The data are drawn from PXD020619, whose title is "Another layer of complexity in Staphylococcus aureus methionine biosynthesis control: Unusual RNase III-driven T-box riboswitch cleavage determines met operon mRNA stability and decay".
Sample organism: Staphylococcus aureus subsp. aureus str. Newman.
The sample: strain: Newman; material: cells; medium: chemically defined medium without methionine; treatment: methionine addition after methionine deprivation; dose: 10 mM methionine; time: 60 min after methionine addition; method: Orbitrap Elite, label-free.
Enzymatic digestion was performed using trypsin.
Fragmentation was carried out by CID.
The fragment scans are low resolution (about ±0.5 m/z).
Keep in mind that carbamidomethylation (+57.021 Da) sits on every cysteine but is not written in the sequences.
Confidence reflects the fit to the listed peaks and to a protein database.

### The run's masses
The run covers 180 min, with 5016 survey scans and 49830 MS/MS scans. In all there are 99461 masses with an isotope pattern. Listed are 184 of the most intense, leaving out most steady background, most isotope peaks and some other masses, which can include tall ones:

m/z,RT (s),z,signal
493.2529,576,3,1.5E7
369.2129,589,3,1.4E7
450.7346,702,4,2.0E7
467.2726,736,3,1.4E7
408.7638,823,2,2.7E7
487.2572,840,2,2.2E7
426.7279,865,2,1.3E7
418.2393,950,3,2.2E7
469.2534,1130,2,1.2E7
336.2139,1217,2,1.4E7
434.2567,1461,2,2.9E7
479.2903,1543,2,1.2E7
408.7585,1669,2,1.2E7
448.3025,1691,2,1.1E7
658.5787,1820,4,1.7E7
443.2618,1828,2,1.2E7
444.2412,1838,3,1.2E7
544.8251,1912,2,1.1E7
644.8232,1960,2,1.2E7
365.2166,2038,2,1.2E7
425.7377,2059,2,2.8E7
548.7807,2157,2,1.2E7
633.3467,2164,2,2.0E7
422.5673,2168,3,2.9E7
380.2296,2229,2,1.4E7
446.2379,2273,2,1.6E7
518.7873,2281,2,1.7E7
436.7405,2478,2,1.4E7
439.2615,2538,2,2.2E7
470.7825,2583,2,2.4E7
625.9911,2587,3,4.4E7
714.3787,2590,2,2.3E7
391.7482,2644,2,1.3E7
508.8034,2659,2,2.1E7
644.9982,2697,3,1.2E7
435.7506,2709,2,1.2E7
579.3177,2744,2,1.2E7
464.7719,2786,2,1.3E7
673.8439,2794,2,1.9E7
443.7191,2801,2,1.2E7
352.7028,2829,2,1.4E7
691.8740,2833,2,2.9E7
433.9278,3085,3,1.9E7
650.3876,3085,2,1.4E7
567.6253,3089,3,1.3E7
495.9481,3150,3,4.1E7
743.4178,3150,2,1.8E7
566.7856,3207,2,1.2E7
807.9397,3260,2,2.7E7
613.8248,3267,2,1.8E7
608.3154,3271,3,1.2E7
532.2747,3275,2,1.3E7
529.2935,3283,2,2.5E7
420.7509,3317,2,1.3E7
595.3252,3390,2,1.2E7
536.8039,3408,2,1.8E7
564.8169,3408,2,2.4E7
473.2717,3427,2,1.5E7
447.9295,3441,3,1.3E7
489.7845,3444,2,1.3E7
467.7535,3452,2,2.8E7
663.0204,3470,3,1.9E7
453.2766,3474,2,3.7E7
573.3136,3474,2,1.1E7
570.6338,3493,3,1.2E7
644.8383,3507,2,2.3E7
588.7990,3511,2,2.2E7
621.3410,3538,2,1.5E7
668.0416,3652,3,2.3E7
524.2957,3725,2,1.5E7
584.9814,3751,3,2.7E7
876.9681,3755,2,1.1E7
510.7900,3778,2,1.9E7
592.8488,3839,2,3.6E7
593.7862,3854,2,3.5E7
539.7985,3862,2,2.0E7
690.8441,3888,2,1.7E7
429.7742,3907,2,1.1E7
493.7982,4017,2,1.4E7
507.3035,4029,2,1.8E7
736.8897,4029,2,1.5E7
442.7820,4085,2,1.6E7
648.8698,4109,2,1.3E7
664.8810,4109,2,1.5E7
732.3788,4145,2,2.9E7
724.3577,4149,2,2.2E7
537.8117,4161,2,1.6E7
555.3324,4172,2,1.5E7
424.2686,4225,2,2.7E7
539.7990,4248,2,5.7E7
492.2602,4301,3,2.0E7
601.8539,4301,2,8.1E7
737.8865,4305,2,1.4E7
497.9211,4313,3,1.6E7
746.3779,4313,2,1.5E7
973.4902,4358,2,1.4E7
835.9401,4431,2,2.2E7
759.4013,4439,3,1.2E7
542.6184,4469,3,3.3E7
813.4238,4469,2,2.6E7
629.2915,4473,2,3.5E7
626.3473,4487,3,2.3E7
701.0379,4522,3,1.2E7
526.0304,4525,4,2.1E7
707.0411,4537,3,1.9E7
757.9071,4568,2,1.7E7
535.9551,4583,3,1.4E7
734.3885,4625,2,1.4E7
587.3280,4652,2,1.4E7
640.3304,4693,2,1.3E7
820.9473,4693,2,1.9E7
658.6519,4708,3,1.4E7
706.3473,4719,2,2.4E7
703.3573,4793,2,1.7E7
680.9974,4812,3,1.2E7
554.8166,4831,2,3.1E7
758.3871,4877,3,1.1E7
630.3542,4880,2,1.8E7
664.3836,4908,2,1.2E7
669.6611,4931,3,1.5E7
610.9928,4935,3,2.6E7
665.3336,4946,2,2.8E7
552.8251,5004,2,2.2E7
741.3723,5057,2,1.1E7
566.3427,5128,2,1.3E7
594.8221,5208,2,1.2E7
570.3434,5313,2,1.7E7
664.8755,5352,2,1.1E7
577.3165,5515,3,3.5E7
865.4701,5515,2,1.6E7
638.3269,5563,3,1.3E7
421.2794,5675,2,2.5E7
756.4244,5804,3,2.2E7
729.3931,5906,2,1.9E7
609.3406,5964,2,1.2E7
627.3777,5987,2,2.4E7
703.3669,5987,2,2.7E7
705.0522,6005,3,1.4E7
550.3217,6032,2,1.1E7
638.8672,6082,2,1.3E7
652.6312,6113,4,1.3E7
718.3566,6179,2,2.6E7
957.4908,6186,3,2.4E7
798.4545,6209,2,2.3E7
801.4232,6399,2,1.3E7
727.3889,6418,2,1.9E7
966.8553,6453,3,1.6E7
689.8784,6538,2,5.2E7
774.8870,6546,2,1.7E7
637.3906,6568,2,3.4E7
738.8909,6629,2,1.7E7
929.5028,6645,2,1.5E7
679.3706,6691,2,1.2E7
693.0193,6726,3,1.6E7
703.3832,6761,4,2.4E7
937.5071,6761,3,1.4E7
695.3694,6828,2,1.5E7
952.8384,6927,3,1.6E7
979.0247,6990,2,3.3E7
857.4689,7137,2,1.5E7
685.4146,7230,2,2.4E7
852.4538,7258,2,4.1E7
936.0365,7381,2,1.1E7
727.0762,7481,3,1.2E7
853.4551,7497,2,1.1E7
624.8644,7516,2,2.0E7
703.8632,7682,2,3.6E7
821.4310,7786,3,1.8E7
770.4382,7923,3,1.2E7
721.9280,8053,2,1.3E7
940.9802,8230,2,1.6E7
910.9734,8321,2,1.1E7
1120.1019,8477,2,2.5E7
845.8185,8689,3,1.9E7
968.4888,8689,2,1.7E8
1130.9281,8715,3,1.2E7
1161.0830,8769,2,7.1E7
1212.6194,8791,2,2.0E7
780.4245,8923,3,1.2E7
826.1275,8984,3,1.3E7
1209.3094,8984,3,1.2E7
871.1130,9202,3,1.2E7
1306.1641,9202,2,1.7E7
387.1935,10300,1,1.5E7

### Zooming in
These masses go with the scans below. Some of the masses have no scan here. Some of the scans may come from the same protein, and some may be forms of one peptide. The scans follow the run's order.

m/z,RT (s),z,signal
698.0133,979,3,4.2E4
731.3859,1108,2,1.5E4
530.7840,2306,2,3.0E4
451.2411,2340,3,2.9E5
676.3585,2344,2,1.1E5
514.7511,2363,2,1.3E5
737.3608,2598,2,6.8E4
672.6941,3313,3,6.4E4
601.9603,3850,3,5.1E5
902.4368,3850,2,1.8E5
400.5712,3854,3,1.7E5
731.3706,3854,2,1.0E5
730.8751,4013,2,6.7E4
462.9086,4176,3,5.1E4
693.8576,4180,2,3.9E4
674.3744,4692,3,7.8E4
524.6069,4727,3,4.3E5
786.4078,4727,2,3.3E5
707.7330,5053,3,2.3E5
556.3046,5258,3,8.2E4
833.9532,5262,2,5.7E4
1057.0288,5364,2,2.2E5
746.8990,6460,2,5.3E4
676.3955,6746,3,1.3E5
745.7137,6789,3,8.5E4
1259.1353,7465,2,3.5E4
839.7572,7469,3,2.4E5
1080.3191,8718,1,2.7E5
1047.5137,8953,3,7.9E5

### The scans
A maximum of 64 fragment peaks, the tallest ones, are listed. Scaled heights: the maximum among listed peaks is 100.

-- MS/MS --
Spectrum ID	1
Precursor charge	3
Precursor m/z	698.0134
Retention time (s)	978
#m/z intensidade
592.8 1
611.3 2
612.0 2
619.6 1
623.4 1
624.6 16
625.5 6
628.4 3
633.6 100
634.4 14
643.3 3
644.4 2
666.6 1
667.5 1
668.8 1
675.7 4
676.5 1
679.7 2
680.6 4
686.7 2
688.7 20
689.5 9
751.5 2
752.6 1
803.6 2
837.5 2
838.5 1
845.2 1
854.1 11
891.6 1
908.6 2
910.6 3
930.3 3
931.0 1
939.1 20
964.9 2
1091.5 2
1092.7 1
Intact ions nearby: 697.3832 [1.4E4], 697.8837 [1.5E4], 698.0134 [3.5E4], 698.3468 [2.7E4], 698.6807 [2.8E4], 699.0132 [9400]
Annotation:
mz,ion
837.5,y8
908.6,y9
854.1,y17²⁺
910.6,y18²⁺
939.1,y19²⁺
628.4,b13²⁺
838.5,y8+i
Proposed peptides:
1. SKGITCASAGNHAQGVAYTAK (fairly confident)
Protein: L-threonine dehydratase biosynthetic IlvA (ilvA, Q99SJ1)

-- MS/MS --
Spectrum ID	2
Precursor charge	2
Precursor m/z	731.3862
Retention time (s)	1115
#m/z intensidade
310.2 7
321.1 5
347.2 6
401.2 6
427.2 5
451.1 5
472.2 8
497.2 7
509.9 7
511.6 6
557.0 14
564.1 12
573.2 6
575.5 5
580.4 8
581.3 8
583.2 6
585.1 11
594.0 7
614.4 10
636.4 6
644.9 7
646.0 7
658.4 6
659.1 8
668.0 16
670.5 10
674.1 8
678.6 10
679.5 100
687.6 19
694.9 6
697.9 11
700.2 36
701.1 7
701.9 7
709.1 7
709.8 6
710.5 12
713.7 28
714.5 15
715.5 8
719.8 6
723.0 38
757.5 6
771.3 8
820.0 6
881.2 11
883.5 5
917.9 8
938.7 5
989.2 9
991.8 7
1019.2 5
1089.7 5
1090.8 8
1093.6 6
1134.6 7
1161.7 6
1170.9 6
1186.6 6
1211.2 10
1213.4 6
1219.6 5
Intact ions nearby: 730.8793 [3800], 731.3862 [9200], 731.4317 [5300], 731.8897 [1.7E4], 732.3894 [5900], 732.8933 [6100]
Annotation: -
Proposed peptides: unknown

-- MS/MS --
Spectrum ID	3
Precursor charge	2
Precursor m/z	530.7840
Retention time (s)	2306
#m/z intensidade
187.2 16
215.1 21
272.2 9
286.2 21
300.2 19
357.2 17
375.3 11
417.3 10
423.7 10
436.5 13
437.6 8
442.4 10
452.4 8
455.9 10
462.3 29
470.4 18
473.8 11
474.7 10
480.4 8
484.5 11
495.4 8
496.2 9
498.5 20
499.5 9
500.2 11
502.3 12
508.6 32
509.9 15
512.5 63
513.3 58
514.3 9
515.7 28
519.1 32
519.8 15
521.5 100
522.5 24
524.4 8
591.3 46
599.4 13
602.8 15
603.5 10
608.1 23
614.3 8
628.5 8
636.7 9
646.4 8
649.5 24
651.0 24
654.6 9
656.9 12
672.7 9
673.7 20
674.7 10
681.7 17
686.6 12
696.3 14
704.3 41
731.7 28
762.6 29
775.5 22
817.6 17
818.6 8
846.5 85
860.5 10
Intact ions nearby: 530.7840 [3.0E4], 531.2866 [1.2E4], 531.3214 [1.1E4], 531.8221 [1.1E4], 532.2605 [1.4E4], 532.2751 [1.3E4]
Annotation:
mz,ion
375.3,y3
462.3,y4
591.3,y5
704.3,y6
775.5,y7
846.5,y8
423.7,y8²⁺
480.4,y9²⁺
215.1,b2
357.2,b4
470.4,b5
599.4,b6
187.2,a2
286.2,b3 or y2-H2O
521.5,precursor-H2O²⁺
Proposed peptides:
1. TLAAIESAER (confident)
Protein: Replication-associated recombination protein A (NWMN_1529, A0A0H3KD45)

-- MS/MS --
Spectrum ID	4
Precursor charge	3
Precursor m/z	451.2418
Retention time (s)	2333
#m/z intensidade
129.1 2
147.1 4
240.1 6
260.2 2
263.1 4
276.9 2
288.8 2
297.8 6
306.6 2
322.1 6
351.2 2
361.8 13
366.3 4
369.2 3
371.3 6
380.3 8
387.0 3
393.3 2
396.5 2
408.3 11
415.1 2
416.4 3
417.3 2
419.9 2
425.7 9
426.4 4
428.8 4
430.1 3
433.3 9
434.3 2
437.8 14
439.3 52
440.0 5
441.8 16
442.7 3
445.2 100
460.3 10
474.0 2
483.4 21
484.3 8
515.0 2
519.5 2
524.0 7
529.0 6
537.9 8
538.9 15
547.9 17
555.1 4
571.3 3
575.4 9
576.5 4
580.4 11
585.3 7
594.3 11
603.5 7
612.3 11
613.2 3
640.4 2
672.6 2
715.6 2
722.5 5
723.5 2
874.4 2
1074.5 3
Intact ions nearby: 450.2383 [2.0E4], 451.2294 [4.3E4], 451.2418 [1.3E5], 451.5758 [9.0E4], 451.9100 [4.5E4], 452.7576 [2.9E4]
Annotation:
mz,ion
147.1,y1
260.2,y2
460.3,y4
575.4,y5
722.5,y6
361.8,y6²⁺
425.7,y7²⁺
483.4,y8²⁺
547.9,y9²⁺
408.3,y10³⁺
387.0,b3
240.1,b2-H2O
369.2,b3-H2O
380.3,b6-H2O²⁺
437.8,b7-H2O²⁺
1074.5,b9-H2O
594.3,b10-H2O²⁺
612.3,y10²⁺ or b5-H2O
445.2,precursor-H2O³⁺
576.5,y5+i
723.5,y6+i
Proposed peptides:
1. EKEDKFDSIIK (confident)
Protein: a variant or close relative of Fumarate hydratase class II (fumC, P64172)

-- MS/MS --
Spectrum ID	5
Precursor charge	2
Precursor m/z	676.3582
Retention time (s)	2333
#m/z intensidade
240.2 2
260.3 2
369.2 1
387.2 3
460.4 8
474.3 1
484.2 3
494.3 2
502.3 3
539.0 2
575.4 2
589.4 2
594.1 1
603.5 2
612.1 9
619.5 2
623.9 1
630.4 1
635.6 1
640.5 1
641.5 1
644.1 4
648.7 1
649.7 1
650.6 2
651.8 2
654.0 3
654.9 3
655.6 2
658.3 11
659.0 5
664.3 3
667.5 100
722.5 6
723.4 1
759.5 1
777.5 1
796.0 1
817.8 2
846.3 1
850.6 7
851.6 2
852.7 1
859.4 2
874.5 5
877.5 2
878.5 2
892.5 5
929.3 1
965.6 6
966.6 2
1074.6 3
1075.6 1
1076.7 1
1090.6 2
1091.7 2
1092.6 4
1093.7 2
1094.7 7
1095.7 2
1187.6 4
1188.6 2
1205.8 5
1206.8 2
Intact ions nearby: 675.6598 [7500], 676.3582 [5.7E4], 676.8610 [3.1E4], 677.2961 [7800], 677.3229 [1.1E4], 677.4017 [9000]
Same neutral mass as scan 4, at another charge and at about the same time. Shared peaks include scan 4's b3, y2, y4 and y6.
Annotation:
mz,ion
260.3,y2
460.4,y4
722.5,y6
850.6,y7
965.6,y8
1094.7,y9
612.1,y10²⁺
387.2,b3
502.3,b4
892.5,b7
1092.6,b9
484.2,b4-H2O
874.5,b7-H2O
1074.6,b9-H2O
1187.6,b10-H2O
667.5,precursor-H2O²⁺
723.4,y6+i
851.6,y7+i
966.6,y8+i
1093.7,b9+i
1095.7,y9+i
Proposed peptides:
1. EKEDKFDSIIK (confident)
Protein: a variant or close relative of Fumarate hydratase class II (fumC, P64172)

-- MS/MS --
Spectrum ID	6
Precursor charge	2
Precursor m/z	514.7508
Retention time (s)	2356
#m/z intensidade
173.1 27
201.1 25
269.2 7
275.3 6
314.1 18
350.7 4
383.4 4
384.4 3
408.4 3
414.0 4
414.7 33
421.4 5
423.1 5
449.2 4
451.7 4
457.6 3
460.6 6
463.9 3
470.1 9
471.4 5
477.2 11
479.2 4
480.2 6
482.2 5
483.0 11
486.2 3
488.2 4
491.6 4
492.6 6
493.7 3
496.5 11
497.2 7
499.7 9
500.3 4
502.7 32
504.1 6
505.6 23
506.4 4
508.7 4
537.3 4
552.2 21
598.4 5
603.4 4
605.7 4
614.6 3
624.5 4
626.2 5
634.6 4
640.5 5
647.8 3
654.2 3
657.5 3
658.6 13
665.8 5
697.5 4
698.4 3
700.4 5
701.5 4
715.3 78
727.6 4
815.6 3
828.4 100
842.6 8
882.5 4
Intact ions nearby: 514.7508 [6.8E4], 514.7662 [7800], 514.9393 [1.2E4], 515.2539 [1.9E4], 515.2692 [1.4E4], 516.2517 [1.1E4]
Annotation:
mz,ion
423.1,y3
552.2,y4
715.3,y5
828.4,y6
414.7,y6²⁺
201.1,b2
314.1,b3
477.2,b4
882.5,b7
173.1,a2
505.6,precursor-H2O²⁺
Proposed peptides:
1. SLLYEEM[Oxidation]K (confident)
Protein: L-threonine dehydratase biosynthetic IlvA (ilvA, Q99SJ1)

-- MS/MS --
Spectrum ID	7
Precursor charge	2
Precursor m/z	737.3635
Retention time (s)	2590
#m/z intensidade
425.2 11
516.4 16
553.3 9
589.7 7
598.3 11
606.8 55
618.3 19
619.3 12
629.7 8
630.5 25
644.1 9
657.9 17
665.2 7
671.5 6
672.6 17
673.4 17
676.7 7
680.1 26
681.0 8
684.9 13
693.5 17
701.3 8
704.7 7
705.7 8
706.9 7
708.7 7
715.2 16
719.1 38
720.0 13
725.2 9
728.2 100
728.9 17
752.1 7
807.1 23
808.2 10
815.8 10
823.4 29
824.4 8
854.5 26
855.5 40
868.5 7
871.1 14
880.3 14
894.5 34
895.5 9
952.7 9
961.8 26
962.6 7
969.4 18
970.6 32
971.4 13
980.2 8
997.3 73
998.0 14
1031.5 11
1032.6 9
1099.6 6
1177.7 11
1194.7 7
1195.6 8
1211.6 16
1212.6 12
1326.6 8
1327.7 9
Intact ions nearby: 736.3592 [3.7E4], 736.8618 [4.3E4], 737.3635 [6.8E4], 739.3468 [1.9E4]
Annotation: -
Proposed peptides: unknown

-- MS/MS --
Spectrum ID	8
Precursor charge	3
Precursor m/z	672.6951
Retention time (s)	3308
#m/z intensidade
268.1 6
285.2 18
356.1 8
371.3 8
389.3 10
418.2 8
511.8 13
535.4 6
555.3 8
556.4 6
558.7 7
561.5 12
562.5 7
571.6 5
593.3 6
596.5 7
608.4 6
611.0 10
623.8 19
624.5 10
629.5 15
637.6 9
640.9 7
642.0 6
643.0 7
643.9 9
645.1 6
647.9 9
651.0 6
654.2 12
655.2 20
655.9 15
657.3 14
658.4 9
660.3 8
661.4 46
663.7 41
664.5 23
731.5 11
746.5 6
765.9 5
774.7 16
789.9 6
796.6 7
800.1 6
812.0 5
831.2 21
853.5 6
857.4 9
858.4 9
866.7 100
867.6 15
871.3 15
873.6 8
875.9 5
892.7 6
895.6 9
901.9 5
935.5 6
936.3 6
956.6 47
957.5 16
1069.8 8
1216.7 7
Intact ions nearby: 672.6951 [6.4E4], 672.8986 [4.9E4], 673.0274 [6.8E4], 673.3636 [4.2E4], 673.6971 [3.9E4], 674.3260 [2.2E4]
Annotation:
mz,ion
418.2,y4
555.3,y5
796.6,y7
895.6,y8
774.7,y14²⁺
831.2,y15²⁺
866.7,y16²⁺
623.8,y17³⁺
285.2,b2
356.1,b3
511.8,b9²⁺
561.5,b10²⁺
731.5,b13²⁺
800.1,b14²⁺
857.4,y16-H2O²⁺
611.0,b11²⁺ or y11-H2O²⁺
Proposed peptides:
1. FHALTAHDEVVQLHGTLK (confident)
Protein: Fumarate hydratase class II (fumC, P64172)

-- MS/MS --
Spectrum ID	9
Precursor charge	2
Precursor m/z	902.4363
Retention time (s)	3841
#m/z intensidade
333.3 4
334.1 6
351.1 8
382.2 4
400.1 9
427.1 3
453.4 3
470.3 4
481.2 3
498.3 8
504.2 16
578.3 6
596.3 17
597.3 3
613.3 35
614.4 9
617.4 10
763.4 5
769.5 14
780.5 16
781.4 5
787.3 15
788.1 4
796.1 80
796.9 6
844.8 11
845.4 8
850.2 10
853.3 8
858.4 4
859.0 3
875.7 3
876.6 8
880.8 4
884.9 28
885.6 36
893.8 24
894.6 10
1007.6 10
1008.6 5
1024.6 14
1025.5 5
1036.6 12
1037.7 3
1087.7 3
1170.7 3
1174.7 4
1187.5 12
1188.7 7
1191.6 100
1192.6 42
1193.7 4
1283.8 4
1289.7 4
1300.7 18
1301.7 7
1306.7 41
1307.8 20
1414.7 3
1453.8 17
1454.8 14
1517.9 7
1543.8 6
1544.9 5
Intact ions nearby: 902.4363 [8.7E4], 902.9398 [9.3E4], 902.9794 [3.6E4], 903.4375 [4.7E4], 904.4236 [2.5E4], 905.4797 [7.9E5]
Annotation:
mz,ion
504.2,y4
617.4,y5
780.5,y6
1007.6,y8
1191.6,y10
1306.7,y11
1453.8,y12
796.1,y13²⁺
853.3,y14²⁺
351.1,b3
498.3,b4
613.3,b5
1024.6,b9
1187.5,b10
1300.7,b11
1414.7,b12
1543.8,b13
763.4,y6-NH3
1174.7,y10-NH3
1289.7,y11-NH3
333.3,b3-H2O
334.1,b3-NH3
481.2,b4-NH3
596.3,b5-NH3
1170.7,b10-NH3
1283.8,b11-NH3
470.3,a4
769.5,a7
597.3,b5-NH3+i
614.4,b5+i
781.4,y6+i
1008.6,y8+i
1025.5,b9+i
1188.7,b10+i
1192.6,y10+i
1301.7,b11+i
1307.8,y11+i
1454.8,y12+i
1544.9,b13+i
Proposed peptides:
1. VNHFDPSNIYINENK (confident)
Protein: L-threonine dehydratase biosynthetic IlvA (ilvA, Q99SJ1)

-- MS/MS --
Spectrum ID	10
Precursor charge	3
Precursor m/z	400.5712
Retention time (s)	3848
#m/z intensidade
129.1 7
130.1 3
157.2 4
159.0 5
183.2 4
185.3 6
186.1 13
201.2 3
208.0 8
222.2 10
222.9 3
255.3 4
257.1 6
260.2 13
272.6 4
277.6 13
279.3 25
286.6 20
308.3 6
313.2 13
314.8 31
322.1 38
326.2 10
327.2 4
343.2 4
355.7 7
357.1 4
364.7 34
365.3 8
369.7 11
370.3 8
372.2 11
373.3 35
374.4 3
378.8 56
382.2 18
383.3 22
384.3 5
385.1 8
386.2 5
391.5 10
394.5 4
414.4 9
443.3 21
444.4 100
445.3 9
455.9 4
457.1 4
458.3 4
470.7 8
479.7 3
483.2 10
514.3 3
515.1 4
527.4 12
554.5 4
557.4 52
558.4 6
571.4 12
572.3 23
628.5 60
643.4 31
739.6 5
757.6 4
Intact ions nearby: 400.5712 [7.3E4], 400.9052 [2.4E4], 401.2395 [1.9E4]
Annotation:
mz,ion
444.4,y4
643.4,y6
322.1,y6²⁺
557.4,b6
279.3,b6²⁺
343.2,b7²⁺
378.8,b8²⁺
443.3,b9²⁺
527.4,b11²⁺
313.2,y6-H2O²⁺
391.5,y8-H2O²⁺
383.3,b4-H2O
384.3,b4-H2O+i
445.3,y4+i
558.4,b6+i
Proposed peptides:
1. ILSSVGKAEPAK (tentative)
Protein: Hyaluronate lyase (AS572_12110, A0AAP7YSI3), if the peptide is right

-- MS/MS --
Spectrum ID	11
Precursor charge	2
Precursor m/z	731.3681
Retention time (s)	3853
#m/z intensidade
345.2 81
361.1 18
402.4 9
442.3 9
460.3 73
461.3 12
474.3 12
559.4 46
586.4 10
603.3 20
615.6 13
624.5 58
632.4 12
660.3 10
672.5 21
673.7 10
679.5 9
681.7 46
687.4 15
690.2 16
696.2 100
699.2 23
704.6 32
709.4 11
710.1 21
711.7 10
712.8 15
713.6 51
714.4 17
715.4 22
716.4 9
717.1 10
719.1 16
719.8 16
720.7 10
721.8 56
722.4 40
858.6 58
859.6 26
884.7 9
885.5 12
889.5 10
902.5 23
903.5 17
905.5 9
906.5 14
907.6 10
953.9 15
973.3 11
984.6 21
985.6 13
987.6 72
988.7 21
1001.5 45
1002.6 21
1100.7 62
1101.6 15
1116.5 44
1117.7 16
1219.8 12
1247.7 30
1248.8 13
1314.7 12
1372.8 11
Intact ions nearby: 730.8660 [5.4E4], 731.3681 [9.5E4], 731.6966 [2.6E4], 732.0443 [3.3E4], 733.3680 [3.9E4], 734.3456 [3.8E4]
Annotation: -
Proposed peptides: no reliable match

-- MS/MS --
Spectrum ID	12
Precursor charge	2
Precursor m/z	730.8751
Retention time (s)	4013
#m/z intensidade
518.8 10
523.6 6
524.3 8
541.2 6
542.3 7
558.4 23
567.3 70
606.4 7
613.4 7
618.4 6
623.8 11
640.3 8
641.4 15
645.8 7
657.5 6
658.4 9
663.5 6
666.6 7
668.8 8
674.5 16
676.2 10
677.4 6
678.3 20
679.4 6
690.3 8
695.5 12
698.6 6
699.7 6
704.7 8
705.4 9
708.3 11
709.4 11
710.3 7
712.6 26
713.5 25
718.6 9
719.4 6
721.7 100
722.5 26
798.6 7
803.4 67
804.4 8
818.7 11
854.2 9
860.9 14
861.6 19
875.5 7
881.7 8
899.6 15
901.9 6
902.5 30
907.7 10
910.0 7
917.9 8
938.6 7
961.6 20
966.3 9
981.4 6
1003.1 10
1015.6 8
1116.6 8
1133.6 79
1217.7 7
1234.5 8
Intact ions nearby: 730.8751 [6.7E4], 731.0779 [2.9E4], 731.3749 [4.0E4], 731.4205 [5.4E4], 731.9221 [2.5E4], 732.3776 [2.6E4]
Annotation:
mz,ion
618.4,y5
803.4,y7
902.5,y8
1015.6,y9
658.4,b6
541.2,b5-H2O
542.3,b5-NH3
640.3,b6-H2O
641.4,b6-NH3
938.6,b9-H2O
1116.6,y10 or b10
721.7,precursor-H2O²⁺
804.4,y7+i
Proposed peptides:
1. QDTTLVGQLCTPK (confident)
Protein: Diaminopimelate decarboxylase (sbnH, A0A0H3K696)

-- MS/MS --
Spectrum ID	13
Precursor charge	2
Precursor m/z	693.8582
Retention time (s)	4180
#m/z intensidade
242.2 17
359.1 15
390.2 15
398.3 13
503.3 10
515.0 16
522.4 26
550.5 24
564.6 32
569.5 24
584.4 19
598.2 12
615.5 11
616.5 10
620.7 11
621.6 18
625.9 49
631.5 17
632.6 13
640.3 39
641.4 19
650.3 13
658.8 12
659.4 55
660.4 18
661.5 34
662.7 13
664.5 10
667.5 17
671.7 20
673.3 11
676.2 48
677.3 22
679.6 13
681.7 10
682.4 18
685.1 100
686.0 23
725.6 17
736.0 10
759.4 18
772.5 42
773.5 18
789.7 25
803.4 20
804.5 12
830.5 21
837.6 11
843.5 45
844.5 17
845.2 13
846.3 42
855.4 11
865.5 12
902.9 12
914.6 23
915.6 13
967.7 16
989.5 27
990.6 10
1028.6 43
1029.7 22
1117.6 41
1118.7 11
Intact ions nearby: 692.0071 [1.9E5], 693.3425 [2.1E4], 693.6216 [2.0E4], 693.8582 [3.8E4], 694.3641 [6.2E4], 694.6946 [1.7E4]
Annotation:
mz,ion
522.4,y4
659.4,y5
772.5,y6
843.5,y7
914.6,y8
1028.6,y9
564.6,y10²⁺
359.1,b4
865.5,b9
242.2,b3-H2O
515.0,y9²⁺ or b10²⁺
685.1,precursor-H2O²⁺
660.4,y5+i
773.5,y6+i
844.5,y7+i
915.6,y8+i
1029.7,y9+i
Proposed peptides:
1. GSDVNAALHYLAR (confident)
Protein: Replication-associated recombination protein A (NWMN_1529, A0A0H3KD45)

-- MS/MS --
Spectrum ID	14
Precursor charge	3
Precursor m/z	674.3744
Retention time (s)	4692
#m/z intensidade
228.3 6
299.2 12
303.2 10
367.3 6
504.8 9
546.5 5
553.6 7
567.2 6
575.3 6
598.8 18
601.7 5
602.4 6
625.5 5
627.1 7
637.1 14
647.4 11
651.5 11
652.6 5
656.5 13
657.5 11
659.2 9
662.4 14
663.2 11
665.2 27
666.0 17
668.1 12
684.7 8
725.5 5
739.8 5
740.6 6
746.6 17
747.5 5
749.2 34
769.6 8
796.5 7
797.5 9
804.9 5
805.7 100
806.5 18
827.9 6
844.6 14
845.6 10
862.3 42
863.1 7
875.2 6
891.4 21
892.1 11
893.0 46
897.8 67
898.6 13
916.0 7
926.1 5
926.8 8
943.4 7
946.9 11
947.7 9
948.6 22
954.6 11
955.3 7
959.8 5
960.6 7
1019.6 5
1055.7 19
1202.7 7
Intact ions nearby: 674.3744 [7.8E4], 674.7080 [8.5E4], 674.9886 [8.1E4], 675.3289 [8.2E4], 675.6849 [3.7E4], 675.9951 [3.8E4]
Annotation:
mz,ion
651.5,y5
504.8,y8²⁺
627.1,y10²⁺
684.7,y11²⁺
749.2,y12²⁺
805.7,y13²⁺
862.3,y14²⁺
575.3,y14³⁺
897.8,y15²⁺
598.8,y15³⁺
954.6,y16²⁺
637.1,y16³⁺
228.3,b2
299.2,b3
769.6,b7
796.5,y13-H2O²⁺
652.6,y5+i
Proposed peptides:
1. LNAILEDEDKTQHILLR (confident)
Protein: Diaminopimelate decarboxylase (sbnH, A0A0H3K696)

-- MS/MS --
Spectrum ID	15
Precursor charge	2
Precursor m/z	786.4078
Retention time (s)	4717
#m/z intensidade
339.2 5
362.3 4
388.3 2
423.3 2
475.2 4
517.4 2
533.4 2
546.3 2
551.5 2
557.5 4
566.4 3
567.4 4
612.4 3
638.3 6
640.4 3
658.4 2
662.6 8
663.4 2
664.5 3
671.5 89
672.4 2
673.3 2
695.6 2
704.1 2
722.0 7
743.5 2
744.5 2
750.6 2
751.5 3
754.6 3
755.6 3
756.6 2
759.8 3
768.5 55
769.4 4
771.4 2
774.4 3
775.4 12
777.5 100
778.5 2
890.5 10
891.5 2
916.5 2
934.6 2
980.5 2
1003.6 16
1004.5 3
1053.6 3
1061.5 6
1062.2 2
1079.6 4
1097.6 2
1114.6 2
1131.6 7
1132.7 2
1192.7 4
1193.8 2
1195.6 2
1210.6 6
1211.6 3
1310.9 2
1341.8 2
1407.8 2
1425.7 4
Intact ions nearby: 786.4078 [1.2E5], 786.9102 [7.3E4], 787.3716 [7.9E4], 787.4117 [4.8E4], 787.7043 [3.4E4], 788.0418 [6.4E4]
Annotation:
mz,ion
362.3,y3
475.2,y4
638.3,y5
775.4,y6
890.5,y7
1003.6,y8
1131.6,y9
566.4,y9²⁺
1341.8,y11
671.5,y11²⁺
722.0,y12²⁺
934.6,b8
1097.6,b9
1210.6,b10
1114.6,y9-NH3
662.6,y11-H2O²⁺
664.5,b6-H2O
916.5,b8-H2O
1079.6,b9-H2O
1192.7,b10-H2O
1407.8,b12-H2O
777.5,precursor-H2O²⁺
891.5,y7+i
1004.5,y8+i
1132.7,y9+i
1193.8,b10-H2O+i
1211.6,b10+i
Proposed peptides:
1. ETPLQLDHYLSQK (confident)
Protein: L-threonine dehydratase biosynthetic IlvA (ilvA, Q99SJ1)

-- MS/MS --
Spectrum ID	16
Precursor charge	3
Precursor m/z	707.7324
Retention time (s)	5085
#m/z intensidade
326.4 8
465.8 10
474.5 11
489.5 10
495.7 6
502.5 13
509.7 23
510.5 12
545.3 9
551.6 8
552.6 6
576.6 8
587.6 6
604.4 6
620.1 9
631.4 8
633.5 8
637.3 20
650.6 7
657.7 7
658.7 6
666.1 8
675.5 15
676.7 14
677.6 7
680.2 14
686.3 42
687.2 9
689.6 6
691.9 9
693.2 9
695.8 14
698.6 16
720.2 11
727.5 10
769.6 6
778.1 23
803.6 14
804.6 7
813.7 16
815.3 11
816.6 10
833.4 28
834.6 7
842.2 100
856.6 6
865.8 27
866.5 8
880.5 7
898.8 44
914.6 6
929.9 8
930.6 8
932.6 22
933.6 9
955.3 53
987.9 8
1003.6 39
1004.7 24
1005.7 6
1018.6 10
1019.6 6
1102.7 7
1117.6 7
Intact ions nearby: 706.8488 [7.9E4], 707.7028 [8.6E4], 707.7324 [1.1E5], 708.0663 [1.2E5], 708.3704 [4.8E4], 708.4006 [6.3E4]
Annotation:
mz,ion
576.6,y10²⁺
633.5,y11²⁺
727.5,y13²⁺
778.1,y14²⁺
813.7,y15²⁺
842.2,y16²⁺
898.8,y17²⁺
955.3,y18²⁺
637.3,y18³⁺
326.4,b3
856.6,b9
720.2,b14²⁺
650.6,b7-H2O
675.5,b13-H2O²⁺
Proposed peptides:
1. IVLIGATTSNPYHAINPAIR (confident)
Protein: Replication-associated recombination protein A (NWMN_1529, A0A0H3KD45)

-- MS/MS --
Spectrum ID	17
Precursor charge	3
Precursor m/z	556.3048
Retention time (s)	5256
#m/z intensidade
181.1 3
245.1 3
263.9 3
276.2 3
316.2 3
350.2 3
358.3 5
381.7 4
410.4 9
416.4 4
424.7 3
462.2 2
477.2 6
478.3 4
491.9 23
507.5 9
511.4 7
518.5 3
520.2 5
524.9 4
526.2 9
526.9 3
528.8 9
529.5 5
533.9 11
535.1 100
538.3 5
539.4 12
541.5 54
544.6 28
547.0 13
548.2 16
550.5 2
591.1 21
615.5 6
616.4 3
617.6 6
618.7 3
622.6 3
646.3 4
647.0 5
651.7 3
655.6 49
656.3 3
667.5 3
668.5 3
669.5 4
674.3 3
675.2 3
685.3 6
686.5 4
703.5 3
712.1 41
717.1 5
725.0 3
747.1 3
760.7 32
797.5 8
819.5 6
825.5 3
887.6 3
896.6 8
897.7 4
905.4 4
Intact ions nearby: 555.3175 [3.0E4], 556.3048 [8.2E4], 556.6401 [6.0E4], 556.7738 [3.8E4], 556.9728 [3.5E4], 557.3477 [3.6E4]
Annotation:
mz,ion
416.4,y3
544.6,y4
615.5,y5
819.5,y7
410.4,y7²⁺
491.9,y8²⁺
541.5,y9²⁺
591.1,y10²⁺
655.6,y11²⁺
712.1,y12²⁺
760.7,y13²⁺
507.5,y13³⁺
245.1,b2
358.3,b3
685.3,b6
905.4,b8
747.1,b13²⁺
616.4,y5+i
Proposed peptides:
1. M[Oxidation]PIEVVYGFAQLKR (confident)
Protein: Fumarate hydratase class II (fumC, P64172)

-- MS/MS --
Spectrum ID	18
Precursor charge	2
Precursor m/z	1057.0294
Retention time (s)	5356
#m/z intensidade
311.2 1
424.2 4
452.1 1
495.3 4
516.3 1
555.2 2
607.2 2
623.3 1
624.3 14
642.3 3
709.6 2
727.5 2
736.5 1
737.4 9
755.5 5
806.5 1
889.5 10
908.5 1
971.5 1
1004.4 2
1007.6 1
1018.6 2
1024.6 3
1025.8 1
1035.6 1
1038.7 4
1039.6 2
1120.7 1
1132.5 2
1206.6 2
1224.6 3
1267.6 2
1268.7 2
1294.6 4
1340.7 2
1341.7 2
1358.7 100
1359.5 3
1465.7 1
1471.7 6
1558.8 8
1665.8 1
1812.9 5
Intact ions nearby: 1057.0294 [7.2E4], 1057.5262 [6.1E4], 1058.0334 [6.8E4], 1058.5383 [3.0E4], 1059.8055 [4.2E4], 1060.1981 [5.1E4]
Annotation:
mz,ion
889.5,y9
1358.7,y13
1471.7,y14
1558.8,y15
642.3,b7
755.5,b8
1224.6,b12
1465.7,b15
1665.8,b17
1812.9,b18
424.2,b5-H2O
624.3,b7-H2O
737.4,b8-H2O
1206.6,b12-H2O
1359.5,y13+i
Proposed peptides:
1. AGLAEISIPENEPGSSIM[Oxidation]PGK (fairly confident)
Protein: Fumarate hydratase class II (fumC, P64172)

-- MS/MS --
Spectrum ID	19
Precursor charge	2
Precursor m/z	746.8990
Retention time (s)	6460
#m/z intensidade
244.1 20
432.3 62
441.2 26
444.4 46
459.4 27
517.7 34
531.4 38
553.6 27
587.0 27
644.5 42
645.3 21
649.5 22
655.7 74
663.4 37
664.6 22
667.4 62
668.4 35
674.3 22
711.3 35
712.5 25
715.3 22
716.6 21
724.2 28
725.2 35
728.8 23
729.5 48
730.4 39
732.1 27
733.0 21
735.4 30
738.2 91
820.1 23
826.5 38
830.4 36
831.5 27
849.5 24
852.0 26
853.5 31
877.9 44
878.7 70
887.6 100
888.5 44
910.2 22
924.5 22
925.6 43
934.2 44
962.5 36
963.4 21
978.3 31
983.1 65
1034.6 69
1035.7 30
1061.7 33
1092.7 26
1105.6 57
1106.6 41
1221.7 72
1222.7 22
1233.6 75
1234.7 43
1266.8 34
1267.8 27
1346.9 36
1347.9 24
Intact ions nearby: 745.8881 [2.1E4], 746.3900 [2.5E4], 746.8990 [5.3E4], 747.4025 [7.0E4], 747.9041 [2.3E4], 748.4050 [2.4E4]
Annotation:
mz,ion
459.4,y4
663.4,y6
826.5,y7
925.6,y8
667.4,b6
830.4,b7
1034.6,b9
1105.6,b10
1233.6,b11
441.2,a4
738.2,precursor-H2O²⁺
668.4,b6+i
1035.7,b9+i
1106.6,b10+i
1234.7,b11+i
Proposed peptides:
1. M[Oxidation]PIE[Dehydrated]VVYGFAQLK (leaning)
2. MP[Oxidation]IE[Dehydrated]VVYGFAQLK (doubtful)
The fragments leave the site open.
Protein: Fumarate hydratase class II (fumC, P64172), if the peptide is right

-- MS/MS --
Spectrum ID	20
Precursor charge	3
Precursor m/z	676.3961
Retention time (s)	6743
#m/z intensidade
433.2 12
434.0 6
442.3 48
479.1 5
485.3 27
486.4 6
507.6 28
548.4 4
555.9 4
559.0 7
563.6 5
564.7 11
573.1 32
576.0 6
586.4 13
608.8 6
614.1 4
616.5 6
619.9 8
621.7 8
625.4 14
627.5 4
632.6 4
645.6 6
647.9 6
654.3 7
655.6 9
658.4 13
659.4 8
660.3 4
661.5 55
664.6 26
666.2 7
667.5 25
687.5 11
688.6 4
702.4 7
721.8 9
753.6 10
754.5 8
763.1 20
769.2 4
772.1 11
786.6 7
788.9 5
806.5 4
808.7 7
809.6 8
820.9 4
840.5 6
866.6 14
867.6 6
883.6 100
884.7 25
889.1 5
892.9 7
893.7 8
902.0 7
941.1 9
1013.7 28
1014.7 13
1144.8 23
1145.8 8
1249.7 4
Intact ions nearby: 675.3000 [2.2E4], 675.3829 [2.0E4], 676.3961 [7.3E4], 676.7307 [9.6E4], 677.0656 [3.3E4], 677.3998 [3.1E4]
Annotation:
mz,ion
485.3,y4
586.4,y5
687.5,y6
786.6,y7
883.6,y8
442.3,y8²⁺
893.7,y16²⁺
753.6,b7
866.6,b8
1013.7,b9
507.6,b9²⁺
1144.8,b10
573.1,b10²⁺
621.7,b11²⁺
721.8,b13²⁺
772.1,b14²⁺
763.1,b14-H2O²⁺
941.1,b17²⁺ or y17-H2O²⁺
486.4,y4+i
688.6,y6+i
867.6,b8+i
884.7,y8+i
1014.7,b9+i
1145.8,b10+i
Proposed peptides:
1. KLNLNAVIFMPVTTPLQK (confident)
Protein: L-threonine dehydratase biosynthetic IlvA (ilvA, Q99SJ1)

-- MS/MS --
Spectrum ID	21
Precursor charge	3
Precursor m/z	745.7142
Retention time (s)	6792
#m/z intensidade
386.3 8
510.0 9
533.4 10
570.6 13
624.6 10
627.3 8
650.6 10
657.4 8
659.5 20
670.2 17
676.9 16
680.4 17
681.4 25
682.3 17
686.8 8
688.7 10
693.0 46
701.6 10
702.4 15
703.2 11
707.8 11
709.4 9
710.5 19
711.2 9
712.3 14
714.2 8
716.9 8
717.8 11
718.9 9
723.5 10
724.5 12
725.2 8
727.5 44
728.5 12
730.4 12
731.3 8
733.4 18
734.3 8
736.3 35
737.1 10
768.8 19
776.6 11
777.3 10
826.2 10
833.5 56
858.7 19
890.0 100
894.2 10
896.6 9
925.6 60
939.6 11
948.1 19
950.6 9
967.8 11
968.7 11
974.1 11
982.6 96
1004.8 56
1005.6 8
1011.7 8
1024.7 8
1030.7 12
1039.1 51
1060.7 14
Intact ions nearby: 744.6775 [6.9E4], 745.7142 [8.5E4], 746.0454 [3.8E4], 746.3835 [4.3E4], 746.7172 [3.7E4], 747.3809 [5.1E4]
Annotation:
mz,ion
676.9,y12²⁺
833.5,y15²⁺
890.0,y16²⁺
925.6,y17²⁺
1039.1,y19²⁺
716.9,y20³⁺
386.3,b4
Proposed peptides:
1. SALNALELAVLSADNDKDGYR (confident)
Protein: Replication-associated recombination protein A (NWMN_1529, A0A0H3KD45)

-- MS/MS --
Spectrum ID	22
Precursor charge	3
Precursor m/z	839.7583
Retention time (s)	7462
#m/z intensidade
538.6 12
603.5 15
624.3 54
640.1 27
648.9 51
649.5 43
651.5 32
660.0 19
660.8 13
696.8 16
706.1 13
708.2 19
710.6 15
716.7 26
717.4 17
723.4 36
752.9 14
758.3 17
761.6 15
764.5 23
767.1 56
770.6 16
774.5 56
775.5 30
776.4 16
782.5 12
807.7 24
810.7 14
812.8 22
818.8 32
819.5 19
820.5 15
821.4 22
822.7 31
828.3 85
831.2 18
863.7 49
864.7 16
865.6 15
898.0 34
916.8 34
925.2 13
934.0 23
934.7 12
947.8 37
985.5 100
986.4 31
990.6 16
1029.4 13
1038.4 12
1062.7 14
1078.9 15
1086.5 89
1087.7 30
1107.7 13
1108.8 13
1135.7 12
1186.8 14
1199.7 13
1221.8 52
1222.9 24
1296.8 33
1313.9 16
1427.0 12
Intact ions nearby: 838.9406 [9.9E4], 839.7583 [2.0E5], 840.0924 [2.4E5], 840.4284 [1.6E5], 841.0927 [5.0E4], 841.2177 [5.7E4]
Annotation:
mz,ion
624.3,y5
723.4,y6
985.5,y8
1086.5,y9
1199.7,y10
1296.8,y11
648.9,y11²⁺
706.1,y12²⁺
770.6,y13²⁺
828.3,y14²⁺
934.0,y16²⁺
990.6,y17²⁺
651.5,b6
764.5,b7
863.7,b8
1107.7,b10
1221.8,b11
660.0,b12²⁺
716.7,b13²⁺
767.1,b14²⁺
898.0,b16²⁺
947.8,b17²⁺
1078.9,b19²⁺
1135.7,b20²⁺
821.4,y7-NH3
925.2,y16-H2O²⁺
864.7,b8+i
986.4,y8+i
1087.7,y9+i
1222.9,b11+i
Proposed peptides:
1. SSHLLILVDENPLTFDVDM[Oxidation]NTK (confident)
Protein: Uncharacterized protein (CNH36_10560, A0AAP2JV11)

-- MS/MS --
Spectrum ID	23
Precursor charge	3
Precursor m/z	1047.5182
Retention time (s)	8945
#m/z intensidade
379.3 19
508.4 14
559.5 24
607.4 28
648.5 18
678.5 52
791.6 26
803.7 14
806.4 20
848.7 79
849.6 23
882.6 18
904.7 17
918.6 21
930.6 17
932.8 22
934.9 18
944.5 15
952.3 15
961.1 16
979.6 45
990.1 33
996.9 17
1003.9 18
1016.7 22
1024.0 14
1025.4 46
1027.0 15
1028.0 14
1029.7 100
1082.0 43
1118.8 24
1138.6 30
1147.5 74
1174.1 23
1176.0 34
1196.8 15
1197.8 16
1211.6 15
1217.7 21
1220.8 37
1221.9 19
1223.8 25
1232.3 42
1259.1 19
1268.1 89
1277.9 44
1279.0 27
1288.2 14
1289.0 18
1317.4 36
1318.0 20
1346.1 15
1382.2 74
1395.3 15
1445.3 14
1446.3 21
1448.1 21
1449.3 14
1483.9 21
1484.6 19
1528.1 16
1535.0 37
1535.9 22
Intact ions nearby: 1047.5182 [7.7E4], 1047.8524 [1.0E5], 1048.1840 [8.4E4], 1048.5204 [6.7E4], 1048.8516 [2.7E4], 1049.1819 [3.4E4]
Annotation: -
Proposed peptides: no confident match

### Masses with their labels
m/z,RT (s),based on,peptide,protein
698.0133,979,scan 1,SKGITCASAGNHAQGVAYTAK,ilvA
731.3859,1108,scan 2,unknown,-
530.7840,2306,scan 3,TLAAIESAER,Replication-associated recombination protein A (A0A0H3KD45)
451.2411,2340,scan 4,EKEDKFDSIIK,a variant or close relative of fumC
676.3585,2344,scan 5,EKEDKFDSIIK,a variant or close relative of fumC
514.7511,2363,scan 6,SLLYEEM[Oxidation]K,ilvA
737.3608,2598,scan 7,unknown,-
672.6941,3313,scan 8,FHALTAHDEVVQLHGTLK,fumC
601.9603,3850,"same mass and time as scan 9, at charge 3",VNHFDPSNIYINENK,ilvA
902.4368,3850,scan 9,VNHFDPSNIYINENK,ilvA
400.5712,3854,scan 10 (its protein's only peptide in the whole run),ILSSVGKAEPAK (only a guess),"Hyaluronate lyase (A0AAP7YSI3), if the peptide is right (rests on one peptide)"
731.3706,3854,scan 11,unknown,-
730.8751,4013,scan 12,QDTTLVGQLCTPK,sbnH
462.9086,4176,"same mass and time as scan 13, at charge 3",GSDVNAALHYLAR,Replication-associated recombination protein A (A0A0H3KD45)
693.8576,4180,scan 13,GSDVNAALHYLAR,Replication-associated recombination protein A (A0A0H3KD45)
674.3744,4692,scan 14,LNAILEDEDKTQHILLR,sbnH
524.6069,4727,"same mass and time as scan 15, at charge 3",ETPLQLDHYLSQK,ilvA
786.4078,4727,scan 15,ETPLQLDHYLSQK,ilvA
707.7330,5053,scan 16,IVLIGATTSNPYHAINPAIR,Replication-associated recombination protein A (A0A0H3KD45)
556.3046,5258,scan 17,M[Oxidation]PIEVVYGFAQLKR,fumC
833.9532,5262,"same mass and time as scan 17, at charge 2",M[Oxidation]PIEVVYGFAQLKR,fumC
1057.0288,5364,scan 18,AGLAEISIPENEPGSSIM[Oxidation]PGK,fumC
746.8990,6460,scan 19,M[Oxidation]PIE[Dehydrated]VVYGFAQLK (uncertain),"fumC, if the peptide is right"
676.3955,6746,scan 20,KLNLNAVIFMPVTTPLQK,ilvA
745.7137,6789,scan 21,SALNALELAVLSADNDKDGYR,Replication-associated recombination protein A (A0A0H3KD45)
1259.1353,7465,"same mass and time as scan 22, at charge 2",SSHLLILVDENPLTFDVDM[Oxidation]NTK,Uncharacterized protein (A0AAP2JV11)
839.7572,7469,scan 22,SSHLLILVDENPLTFDVDM[Oxidation]NTK,Uncharacterized protein (A0AAP2JV11)
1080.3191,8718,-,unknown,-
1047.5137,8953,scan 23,unknown,-

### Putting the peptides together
- Scans 1, 6, 9, 15 and 20: 5 peptides of L-threonine dehydratase biosynthetic IlvA (ilvA, Q99SJ1). These scans cover residues 25-37, 73-111, 331-338 and 401-415 of its 422 residues.
- Scans 3, 13, 16 and 21: 4 peptides of Replication-associated recombination protein A (NWMN_1529, A0A0H3KD45). These scans cover residues 121-140, 196-216, 254-266 and 299-308 of its 424 residues.
- Scans 4, 5, 8, 17 and 18: 4 peptides of Fumarate hydratase class II (fumC, P64172) or of its close relatives. Scan 19 may belong here too.
- Scans 12 and 14: 2 peptides of Diaminopimelate decarboxylase (sbnH, A0A0H3K696). These scans cover residues 122-138 and 335-347 of its 400 residues.